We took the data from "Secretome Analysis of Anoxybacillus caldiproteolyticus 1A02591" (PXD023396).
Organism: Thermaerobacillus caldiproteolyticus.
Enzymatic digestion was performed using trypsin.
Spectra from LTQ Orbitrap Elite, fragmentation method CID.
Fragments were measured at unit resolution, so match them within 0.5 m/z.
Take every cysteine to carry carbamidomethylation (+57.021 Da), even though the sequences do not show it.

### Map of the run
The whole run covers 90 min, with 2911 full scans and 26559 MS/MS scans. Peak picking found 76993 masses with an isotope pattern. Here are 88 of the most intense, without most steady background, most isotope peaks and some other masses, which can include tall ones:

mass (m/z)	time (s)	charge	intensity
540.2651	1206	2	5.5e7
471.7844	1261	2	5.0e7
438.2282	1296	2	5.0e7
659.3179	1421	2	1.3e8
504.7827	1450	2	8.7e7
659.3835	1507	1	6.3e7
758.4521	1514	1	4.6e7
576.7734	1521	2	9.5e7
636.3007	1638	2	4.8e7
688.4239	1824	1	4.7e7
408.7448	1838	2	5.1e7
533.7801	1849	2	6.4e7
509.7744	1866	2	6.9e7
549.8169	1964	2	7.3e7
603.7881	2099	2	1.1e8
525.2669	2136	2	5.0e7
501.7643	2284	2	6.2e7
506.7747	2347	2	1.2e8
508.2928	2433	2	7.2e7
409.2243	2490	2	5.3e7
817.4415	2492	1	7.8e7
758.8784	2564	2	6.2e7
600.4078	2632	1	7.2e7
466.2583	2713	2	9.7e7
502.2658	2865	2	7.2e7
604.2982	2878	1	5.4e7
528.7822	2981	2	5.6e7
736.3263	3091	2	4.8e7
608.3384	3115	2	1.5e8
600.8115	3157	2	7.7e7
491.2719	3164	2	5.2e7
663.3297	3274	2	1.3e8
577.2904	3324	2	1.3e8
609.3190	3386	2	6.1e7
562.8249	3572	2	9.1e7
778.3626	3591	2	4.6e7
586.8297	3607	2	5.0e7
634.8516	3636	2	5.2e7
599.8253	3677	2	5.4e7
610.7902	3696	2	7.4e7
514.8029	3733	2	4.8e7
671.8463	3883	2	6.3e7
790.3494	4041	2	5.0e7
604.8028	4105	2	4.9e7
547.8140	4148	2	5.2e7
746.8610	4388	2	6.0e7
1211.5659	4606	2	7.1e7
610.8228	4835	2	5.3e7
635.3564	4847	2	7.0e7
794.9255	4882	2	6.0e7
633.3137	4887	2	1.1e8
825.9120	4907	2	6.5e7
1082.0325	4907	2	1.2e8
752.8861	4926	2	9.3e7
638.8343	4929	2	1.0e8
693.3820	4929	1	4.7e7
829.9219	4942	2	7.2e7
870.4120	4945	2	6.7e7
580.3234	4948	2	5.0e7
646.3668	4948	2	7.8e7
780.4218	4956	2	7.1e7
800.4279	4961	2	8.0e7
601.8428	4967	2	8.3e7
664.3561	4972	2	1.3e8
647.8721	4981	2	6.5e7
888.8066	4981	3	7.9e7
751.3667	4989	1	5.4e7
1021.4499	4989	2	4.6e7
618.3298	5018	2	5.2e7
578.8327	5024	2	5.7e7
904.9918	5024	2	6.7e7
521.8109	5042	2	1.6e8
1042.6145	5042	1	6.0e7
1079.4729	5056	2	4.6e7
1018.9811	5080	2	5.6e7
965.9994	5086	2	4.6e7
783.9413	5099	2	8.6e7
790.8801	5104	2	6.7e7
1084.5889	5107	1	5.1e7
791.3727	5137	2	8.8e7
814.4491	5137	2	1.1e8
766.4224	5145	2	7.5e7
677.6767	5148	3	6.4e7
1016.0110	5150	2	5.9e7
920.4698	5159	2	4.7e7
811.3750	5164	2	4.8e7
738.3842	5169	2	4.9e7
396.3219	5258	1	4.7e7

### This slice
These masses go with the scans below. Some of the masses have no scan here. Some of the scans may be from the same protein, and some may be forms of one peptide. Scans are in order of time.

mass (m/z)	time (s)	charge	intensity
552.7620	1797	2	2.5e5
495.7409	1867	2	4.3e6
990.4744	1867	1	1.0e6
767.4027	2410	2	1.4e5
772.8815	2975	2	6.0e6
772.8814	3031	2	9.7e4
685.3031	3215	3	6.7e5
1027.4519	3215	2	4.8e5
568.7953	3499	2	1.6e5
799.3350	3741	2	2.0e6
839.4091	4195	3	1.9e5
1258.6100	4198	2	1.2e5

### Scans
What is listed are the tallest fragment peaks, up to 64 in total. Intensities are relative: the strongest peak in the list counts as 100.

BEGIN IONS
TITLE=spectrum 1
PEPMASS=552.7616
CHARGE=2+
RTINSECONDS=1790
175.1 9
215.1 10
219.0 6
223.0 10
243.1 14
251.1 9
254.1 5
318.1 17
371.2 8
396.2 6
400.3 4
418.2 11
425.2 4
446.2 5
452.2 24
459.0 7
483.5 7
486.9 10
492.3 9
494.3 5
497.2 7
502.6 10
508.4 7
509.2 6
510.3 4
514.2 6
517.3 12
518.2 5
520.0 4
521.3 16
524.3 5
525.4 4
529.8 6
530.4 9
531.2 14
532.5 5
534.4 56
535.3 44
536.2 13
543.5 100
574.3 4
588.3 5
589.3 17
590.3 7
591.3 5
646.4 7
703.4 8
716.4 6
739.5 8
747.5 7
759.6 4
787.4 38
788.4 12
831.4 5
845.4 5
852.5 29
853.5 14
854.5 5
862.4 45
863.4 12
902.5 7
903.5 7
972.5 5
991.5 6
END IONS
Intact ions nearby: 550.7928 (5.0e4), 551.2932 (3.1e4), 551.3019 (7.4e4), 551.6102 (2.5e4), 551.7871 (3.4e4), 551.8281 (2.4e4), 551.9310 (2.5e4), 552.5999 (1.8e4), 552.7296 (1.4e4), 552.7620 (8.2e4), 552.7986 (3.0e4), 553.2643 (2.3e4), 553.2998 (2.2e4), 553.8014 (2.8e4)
Candidates:
1. IEDTDIERN (secure)
From: Glutamate--tRNA ligase (gltX, A0A7V9Z9Y7, Thermaerobacillus caldiproteolyticus)
Identified fragments: {"precursor-H2O^2+": 543.5, "y7": 862.4, "b2": 243.1, "y4": 531.2, "y7 isotope": 863.4, "y3": 418.2, "b8^2+": 486.9, "a2": 215.1, "y5": 646.4, "y4-NH3": 514.2, "y8": 991.5, "b8": 972.5, "y3-H2O": 400.3, "b5": 574.3}

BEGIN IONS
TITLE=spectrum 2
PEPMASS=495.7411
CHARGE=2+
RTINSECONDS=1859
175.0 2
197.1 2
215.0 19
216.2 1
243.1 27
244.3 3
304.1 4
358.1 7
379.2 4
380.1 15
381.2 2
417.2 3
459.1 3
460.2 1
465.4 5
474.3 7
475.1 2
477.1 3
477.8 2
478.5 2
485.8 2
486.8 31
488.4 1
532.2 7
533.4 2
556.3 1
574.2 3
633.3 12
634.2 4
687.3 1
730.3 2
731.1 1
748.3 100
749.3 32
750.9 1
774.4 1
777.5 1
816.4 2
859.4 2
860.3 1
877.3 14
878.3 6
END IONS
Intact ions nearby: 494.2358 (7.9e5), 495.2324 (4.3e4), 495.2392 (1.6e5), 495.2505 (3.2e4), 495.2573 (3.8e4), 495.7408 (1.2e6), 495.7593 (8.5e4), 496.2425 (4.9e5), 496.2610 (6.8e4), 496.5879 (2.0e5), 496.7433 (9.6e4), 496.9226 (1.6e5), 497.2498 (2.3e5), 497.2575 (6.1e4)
Compared with scan 1, the neutral mass is about 114.04 Da lighter. Recurring here: scan 1's b2 and b5. Moved by the same mass: scan 1's y3 to 304.1 (y2 here), y4 to 417.2 (y3 here), y5 to 532.2 (y4 here), y7 to 748.3 (y6 here), y8 to 877.3 (y7 here).
Candidates:
1. IEDTDIER (secure)
From: Glutamate--tRNA ligase (gltX, A0A7V9Z9Y7, Thermaerobacillus caldiproteolyticus)
Identified fragments: {"y6": 748.3, "y6 isotope": 749.3, "precursor-H2O^2+": 486.8, "b2": 243.1, "a2": 215.0, "y7": 877.3, "y5": 633.3, "b3": 358.1, "y4": 532.2, "y7 isotope": 878.3, "y5 isotope": 634.2, "y2": 304.1, "y3": 417.2, "b5": 574.2, "b4": 459.1, "y6-H2O": 730.3, "y7-H2O": 859.4, "y1": 175.0, "y4 isotope": 533.4, "b7": 816.4, "b6": 687.3, "y6-H2O isotope": 731.1}

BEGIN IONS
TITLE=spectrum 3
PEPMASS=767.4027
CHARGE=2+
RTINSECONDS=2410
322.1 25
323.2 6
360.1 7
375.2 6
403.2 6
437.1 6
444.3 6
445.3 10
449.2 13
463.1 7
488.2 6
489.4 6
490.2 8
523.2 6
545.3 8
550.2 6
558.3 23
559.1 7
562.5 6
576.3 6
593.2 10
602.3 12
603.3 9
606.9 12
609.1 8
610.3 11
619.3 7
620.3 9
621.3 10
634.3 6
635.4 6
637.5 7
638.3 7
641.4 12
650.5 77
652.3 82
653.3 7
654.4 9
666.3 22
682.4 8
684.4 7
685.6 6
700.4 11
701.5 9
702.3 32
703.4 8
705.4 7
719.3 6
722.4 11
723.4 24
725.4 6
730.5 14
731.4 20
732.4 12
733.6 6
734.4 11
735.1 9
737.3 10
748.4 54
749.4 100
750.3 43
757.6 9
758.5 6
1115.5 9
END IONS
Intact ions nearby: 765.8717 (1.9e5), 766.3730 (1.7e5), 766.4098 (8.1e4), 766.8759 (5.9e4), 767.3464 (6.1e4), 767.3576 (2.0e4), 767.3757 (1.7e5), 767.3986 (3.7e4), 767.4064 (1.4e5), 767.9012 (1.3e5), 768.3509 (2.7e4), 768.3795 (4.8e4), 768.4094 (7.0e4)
Candidates:
1. YAPSPTGHLHIGGAR (favoured)
From: Glutamate--tRNA ligase (gltX, A0A7V9Z9Y7, Thermaerobacillus caldiproteolyticus), if the peptide is right
Identified fragments: {"y13^2+": 650.5, "y7": 723.4, "y11^2+": 558.3, "y6": 610.3, "y11": 1115.5, "y7-H2O": 705.4, "y4": 360.1, "a5": 488.2}

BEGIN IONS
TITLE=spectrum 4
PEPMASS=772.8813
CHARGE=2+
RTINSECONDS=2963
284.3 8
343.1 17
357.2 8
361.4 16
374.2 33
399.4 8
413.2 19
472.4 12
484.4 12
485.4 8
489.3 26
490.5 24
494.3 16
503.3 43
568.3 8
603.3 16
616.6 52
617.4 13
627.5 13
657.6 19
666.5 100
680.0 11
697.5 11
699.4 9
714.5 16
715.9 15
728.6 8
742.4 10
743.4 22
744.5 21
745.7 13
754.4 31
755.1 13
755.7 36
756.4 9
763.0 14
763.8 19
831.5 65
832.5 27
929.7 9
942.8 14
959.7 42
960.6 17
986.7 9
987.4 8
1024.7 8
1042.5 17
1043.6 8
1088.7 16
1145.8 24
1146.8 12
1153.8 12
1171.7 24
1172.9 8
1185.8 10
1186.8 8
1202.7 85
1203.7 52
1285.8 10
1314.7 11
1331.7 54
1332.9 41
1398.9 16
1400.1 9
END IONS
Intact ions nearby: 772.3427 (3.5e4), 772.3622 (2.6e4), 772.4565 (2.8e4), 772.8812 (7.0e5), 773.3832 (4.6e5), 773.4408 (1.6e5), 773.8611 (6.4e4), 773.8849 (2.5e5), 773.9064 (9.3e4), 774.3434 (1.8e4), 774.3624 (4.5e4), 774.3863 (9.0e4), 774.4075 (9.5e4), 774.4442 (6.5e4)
Candidates:
1. NVEGGEQSQLENLK (secure)
From: Glutamate--tRNA ligase (gltX, A0A7V9Z9Y7, Thermaerobacillus caldiproteolyticus)
Identified fragments: {"y12^2+": 666.5, "y11": 1202.7, "y7": 831.5, "y12": 1331.7, "y5": 616.6, "y11 isotope": 1203.7, "y4": 503.3, "y8": 959.7, "y3": 374.2, "y7 isotope": 832.5, "b11": 1171.7, "y10": 1145.8, "precursor-H2O^2+": 763.8, "b10": 1042.5, "b3": 343.1, "y8 isotope": 960.6, "b7": 714.5, "y9": 1088.7, "y13^2+": 715.9, "y5 isotope": 617.4, "y10 isotope": 1146.8, "y12-NH3": 1314.7, "b12": 1285.8, "b11 isotope": 1172.9, "b6-H2O": 568.3, "b10 isotope": 1043.6, "y3-NH3": 357.2, "b10-H2O": 1024.7}

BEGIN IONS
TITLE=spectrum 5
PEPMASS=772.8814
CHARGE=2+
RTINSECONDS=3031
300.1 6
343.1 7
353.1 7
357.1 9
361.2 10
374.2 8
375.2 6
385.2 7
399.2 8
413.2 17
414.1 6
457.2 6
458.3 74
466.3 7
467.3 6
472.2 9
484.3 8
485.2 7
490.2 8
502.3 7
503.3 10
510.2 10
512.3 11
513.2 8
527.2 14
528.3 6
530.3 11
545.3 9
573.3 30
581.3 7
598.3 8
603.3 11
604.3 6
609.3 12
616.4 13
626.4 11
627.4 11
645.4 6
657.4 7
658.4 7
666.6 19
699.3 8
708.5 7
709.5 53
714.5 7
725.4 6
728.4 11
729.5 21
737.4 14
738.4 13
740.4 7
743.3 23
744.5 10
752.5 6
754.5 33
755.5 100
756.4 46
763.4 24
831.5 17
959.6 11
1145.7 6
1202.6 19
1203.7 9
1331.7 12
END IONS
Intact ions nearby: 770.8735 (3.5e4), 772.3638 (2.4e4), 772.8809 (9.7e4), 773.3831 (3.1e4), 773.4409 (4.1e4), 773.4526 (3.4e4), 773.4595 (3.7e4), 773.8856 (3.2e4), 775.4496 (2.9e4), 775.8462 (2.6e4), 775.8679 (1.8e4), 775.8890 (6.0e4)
The same precursor as scan 4. Recurring here: that scan's y4, y5, y7, y8, y10, y11, y12 and y12^2+.
Candidates:
1. NVEGGEQSQLENLK (secure)
From: Glutamate--tRNA ligase (gltX, A0A7V9Z9Y7, Thermaerobacillus caldiproteolyticus)
Identified fragments: {"y10^2+": 573.3, "y12^2+": 666.6, "y11": 1202.6, "y7": 831.5, "y5": 616.4, "y12": 1331.7, "y8": 959.6, "y4": 503.3, "y3-NH3": 357.1, "y11 isotope": 1203.7, "y3": 374.2, "y5-H2O": 598.3, "b7": 714.5, "y12-H2O^2+": 657.4, "b3": 343.1, "b5": 457.2, "y10": 1145.7}

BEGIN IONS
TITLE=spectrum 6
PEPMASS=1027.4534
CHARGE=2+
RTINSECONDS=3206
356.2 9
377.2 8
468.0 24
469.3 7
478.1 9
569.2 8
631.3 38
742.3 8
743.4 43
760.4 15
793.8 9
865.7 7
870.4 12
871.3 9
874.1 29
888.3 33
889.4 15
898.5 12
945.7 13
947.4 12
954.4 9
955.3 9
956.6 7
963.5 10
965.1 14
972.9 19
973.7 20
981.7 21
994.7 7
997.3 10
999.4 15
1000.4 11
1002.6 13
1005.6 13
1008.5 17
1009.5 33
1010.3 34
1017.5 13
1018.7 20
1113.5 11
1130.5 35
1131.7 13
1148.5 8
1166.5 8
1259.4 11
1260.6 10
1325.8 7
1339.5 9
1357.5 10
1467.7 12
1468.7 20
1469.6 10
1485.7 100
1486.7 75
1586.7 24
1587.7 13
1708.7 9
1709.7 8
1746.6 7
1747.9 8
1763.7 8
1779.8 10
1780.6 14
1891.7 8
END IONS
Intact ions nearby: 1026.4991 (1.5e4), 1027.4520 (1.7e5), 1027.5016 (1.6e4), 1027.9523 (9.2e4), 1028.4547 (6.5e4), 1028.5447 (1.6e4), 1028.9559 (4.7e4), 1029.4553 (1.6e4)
Candidates:
1. CFCTPEELEQEREAQK (secure)
From: Glutamate--tRNA ligase (gltX, A0A7V9Z9Y7, Thermaerobacillus caldiproteolyticus)
Identified fragments: {"y12": 1485.7, "y12 isotope": 1486.7, "y12^2+": 743.4, "y5": 631.3, "y9": 1130.5, "y7": 888.3, "y14^2+": 874.1, "y13": 1586.7, "b3": 468.0, "y12-NH3": 1468.7, "precursor-H2O^2+": 1018.7, "y6": 760.4, "y7 isotope": 889.4, "y8-H2O": 999.4, "y8": 1017.5, "y9 isotope": 1131.7, "y13 isotope": 1587.7, "y7-H2O": 870.4, "y15^2+": 947.4, "y12-H2O": 1467.7, "y10": 1259.4, "y9-NH3": 1113.5, "y10 isotope": 1260.6, "y12-NH3 isotope": 1469.6, "b14": 1779.8, "b15^2+": 954.4, "y13^2+": 793.8, "b13": 1708.7, "b9": 1166.5, "b4": 569.2, "b9-H2O": 1148.5, "b13 isotope": 1709.7, "y6-H2O": 742.3, "y14": 1746.6}

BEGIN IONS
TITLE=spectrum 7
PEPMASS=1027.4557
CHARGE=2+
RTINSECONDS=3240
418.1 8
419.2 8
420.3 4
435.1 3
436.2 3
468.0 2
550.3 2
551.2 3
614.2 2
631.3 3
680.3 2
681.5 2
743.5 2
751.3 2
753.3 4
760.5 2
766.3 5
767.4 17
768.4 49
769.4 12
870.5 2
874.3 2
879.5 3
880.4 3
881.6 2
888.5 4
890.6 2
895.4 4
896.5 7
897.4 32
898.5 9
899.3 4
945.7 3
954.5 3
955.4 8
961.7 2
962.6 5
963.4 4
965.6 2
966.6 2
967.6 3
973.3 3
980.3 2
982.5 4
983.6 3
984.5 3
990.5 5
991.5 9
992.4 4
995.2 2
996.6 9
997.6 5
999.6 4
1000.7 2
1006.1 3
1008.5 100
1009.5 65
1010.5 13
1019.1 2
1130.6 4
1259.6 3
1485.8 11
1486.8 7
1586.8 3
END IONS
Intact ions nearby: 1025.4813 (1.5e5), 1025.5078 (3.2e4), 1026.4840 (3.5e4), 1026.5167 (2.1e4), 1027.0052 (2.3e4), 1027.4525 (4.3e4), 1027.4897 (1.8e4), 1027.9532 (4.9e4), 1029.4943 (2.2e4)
The same precursor as scan 6. Recurring here: scan 6's y5, y6, y7, y9, y10, y12 and y13.
Candidates:
1. CFCTPEELEQEREAQK (probable)
From: Glutamate--tRNA ligase (gltX, A0A7V9Z9Y7, Thermaerobacillus caldiproteolyticus)
Identified fragments: {"a6": 767.4, "y12": 1485.8, "y12 isotope": 1486.8, "y8-H2O": 999.6, "y7": 888.5, "y9": 1130.6, "b4-H2O": 551.2, "y5": 631.3, "y10": 1259.6, "y13": 1586.8, "y6": 760.5, "y8-H2O isotope": 1000.7, "y7-H2O": 870.5}

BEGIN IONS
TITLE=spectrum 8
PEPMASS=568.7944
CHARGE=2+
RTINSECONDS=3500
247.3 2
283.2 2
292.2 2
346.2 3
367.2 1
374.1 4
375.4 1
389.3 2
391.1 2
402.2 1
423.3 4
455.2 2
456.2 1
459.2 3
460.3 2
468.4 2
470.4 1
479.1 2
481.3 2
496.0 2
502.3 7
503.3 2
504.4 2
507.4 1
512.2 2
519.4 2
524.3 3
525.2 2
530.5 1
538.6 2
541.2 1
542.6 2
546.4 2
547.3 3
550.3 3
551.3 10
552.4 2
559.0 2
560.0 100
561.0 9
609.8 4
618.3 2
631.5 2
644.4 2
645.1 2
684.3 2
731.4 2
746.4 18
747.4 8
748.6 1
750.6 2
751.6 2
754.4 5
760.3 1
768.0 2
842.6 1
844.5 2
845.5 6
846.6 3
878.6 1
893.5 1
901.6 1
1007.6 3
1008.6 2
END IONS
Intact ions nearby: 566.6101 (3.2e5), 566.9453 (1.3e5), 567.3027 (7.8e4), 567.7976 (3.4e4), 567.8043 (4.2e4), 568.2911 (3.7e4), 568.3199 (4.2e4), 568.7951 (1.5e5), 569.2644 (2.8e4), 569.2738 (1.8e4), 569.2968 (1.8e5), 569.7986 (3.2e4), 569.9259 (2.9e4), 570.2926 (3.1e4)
Candidates:
1. QYVN(deam)ELLEK (secure)
From: Glutamate--tRNA ligase (gltX, A0A7V9Z9Y7, Thermaerobacillus caldiproteolyticus)
Identified fragments: {"precursor-H2O^2+": 560.0, "y6": 746.4, "y6 isotope": 747.4, "y4": 502.3, "y7": 845.5, "b3-NH3": 374.1, "y7^2+": 423.3, "y7 isotope": 846.6, "b6-NH3": 731.4, "b5-NH3": 618.3, "y4 isotope": 503.3, "y5": 631.5, "b2": 292.2, "b3": 391.1}

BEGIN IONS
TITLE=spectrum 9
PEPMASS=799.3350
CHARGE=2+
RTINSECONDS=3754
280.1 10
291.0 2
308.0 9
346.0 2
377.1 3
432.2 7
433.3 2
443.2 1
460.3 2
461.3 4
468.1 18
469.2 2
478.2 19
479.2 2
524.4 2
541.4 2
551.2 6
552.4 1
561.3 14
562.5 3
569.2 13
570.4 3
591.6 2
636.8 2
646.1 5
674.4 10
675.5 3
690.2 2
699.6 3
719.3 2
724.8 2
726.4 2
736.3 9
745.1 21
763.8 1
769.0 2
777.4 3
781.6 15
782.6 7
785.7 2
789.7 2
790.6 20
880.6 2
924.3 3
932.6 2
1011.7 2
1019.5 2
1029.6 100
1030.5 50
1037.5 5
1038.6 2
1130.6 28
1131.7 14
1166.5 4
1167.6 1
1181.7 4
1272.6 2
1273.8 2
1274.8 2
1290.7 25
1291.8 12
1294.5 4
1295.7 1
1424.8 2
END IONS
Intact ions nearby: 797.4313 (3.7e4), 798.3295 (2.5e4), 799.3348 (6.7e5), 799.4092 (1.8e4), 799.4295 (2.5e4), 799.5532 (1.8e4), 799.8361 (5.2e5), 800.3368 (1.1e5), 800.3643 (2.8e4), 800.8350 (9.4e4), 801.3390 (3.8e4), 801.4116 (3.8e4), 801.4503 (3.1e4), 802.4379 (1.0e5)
Compared with scan 6, this peptide measures about 456.24 Da lighter. The peaks in common include that scan's b3, b4 and b9. Shifted by that mass: scan 6's y7 to 432.2 (y3 here), y8 to 561.3 (y4 here), y9 to 674.4 (y5 here), y12 to 1029.6 (y8 here), y13 to 1130.6 (y9 here).
Candidates:
1. CFCTPEELEQER (secure)
From: Glutamate--tRNA ligase (gltX, A0A7V9Z9Y7, Thermaerobacillus caldiproteolyticus)
Identified fragments: {"y8": 1029.6, "y8 isotope": 1030.5, "y9": 1130.6, "y10": 1290.7, "precursor-H2O^2+": 790.6, "b3": 468.1, "y4": 561.3, "y9 isotope": 1131.7, "b4": 569.2, "y10 isotope": 1291.8, "y5": 674.4, "a2": 280.1, "b2": 308.0, "y3": 432.2, "b4-H2O": 551.2, "y10^2+": 646.1, "b8": 1037.5, "b9": 1166.5, "b10": 1294.5, "b4 isotope": 570.4, "b6-H2O": 777.4, "y5 isotope": 675.5, "b7": 924.3, "y4 isotope": 562.5, "b8-H2O": 1019.5, "b3 isotope": 469.2, "b8 isotope": 1038.6, "y3 isotope": 433.3, "b9 isotope": 1167.6, "b10 isotope": 1295.7}

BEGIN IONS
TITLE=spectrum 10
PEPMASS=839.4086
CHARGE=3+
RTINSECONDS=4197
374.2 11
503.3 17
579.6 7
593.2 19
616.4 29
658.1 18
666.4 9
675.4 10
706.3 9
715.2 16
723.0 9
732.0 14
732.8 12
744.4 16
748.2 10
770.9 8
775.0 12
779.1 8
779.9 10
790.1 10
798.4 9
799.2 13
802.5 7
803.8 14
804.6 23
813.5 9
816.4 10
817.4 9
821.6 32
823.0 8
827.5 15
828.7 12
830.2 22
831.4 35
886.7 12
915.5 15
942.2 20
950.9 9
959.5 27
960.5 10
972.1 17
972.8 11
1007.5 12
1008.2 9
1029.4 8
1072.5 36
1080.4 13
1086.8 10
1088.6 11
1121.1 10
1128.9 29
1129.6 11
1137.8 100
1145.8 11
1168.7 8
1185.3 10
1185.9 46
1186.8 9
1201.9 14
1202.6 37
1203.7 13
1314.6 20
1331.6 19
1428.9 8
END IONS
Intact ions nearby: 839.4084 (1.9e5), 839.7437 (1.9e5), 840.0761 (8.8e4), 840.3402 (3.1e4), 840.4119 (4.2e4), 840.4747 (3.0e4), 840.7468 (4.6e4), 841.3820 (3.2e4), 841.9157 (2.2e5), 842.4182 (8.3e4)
Against scan 5, this peptide measures about 971.46 Da heavier. Shared peaks include that scan's y3, y4, y5, y7, y8, y11, y12 and y12^2+. Shifted by that mass: scan 5's b3 to 1314.6 (b11 here).
Candidates:
1. IEDTDIERNVEGGEQSQLENLK (secure)
From: Glutamate--tRNA ligase (gltX, A0A7V9Z9Y7, Thermaerobacillus caldiproteolyticus)
Identified fragments: {"y20^2+": 1137.8, "b21^2+": 1185.9, "y11": 1202.6, "y7": 831.4, "y5": 616.4, "y8": 959.5, "b11": 1314.6, "y12": 1331.6, "y4": 503.3, "y17^2+": 972.1, "y6": 744.4, "y16^2+": 915.5, "y11 isotope": 1203.7, "b18^2+": 1007.5, "y3": 374.2, "y9": 1088.6, "y8 isotope": 960.5, "b7": 816.4, "b7-H2O": 798.4, "b17^2+": 950.9, "y12^2+": 666.4, "y18^2+": 1029.4, "b14^2+": 779.1}

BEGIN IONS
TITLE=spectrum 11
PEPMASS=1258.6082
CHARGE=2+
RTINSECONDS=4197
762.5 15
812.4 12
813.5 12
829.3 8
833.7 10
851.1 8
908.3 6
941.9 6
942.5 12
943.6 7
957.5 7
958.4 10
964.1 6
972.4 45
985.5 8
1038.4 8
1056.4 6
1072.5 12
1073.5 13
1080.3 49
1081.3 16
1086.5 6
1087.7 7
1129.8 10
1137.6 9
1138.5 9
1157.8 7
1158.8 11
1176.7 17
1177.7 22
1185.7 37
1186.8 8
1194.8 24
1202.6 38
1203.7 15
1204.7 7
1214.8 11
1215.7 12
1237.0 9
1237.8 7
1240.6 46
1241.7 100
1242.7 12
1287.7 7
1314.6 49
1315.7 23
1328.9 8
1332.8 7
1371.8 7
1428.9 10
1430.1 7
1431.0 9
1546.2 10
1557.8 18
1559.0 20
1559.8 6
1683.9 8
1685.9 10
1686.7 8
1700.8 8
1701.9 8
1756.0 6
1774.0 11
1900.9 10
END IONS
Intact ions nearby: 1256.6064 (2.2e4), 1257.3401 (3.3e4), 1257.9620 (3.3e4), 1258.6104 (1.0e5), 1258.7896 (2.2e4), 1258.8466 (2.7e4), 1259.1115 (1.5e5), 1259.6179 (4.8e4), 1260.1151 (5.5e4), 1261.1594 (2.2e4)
The same neutral mass as scan 10, in a different charge state and at about the same time. Recurring here: that scan's b11, y11 and y20^2+.
Candidates:
1. IEDTDIERNVEGGEQSQLENLK (secure)
From: Glutamate--tRNA ligase (gltX, A0A7V9Z9Y7, Thermaerobacillus caldiproteolyticus)
Identified fragments: {"y19^2+": 1080.3, "b11": 1314.6, "b8": 972.4, "y11": 1202.6, "b10": 1185.7, "b11 isotope": 1315.7, "b14 isotope": 1559.0, "b14": 1557.8, "y11 isotope": 1203.7, "y8-NH3": 942.5, "b13": 1428.9, "b15": 1685.9, "b17": 1900.9, "y20^2+": 1137.6, "y15^2+": 851.1, "b10 isotope": 1186.8, "y15": 1700.8, "y15-NH3": 1683.9, "y15 isotope": 1701.9, "a10": 1157.8, "b12": 1371.8, "y8-NH3 isotope": 943.6, "b16-NH3": 1756.0, "b9": 1086.5}

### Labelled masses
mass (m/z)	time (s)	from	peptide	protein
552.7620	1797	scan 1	IEDTDIERN	gltX
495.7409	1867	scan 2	IEDTDIER	gltX
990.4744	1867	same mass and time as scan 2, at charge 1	IEDTDIER	gltX
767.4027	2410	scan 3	YAPSPTGHLHIGGAR (uncertain)	gltX, if the peptide is right
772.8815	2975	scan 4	NVEGGEQSQLENLK	gltX
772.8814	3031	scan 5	NVEGGEQSQLENLK	gltX
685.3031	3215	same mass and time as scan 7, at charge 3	CFCTPEELEQEREAQK	gltX
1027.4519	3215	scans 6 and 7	CFCTPEELEQEREAQK	gltX
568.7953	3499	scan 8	QYVN(deam)ELLEK	gltX
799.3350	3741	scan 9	CFCTPEELEQER	gltX
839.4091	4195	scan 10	IEDTDIERNVEGGEQSQLENLK	gltX
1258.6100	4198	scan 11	IEDTDIERNVEGGEQSQLENLK	gltX

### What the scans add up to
- Scans 1, 2, 4, 5, 6, 7, 8, 9, 10 and 11: 7 peptides of Glutamate--tRNA ligase (gltX, A0A7V9Z9Y7, Thermaerobacillus caldiproteolyticus). These scans cover residues 43-64, 94-102 and 108-123 of its 486 residues. Scan 3 may belong here too.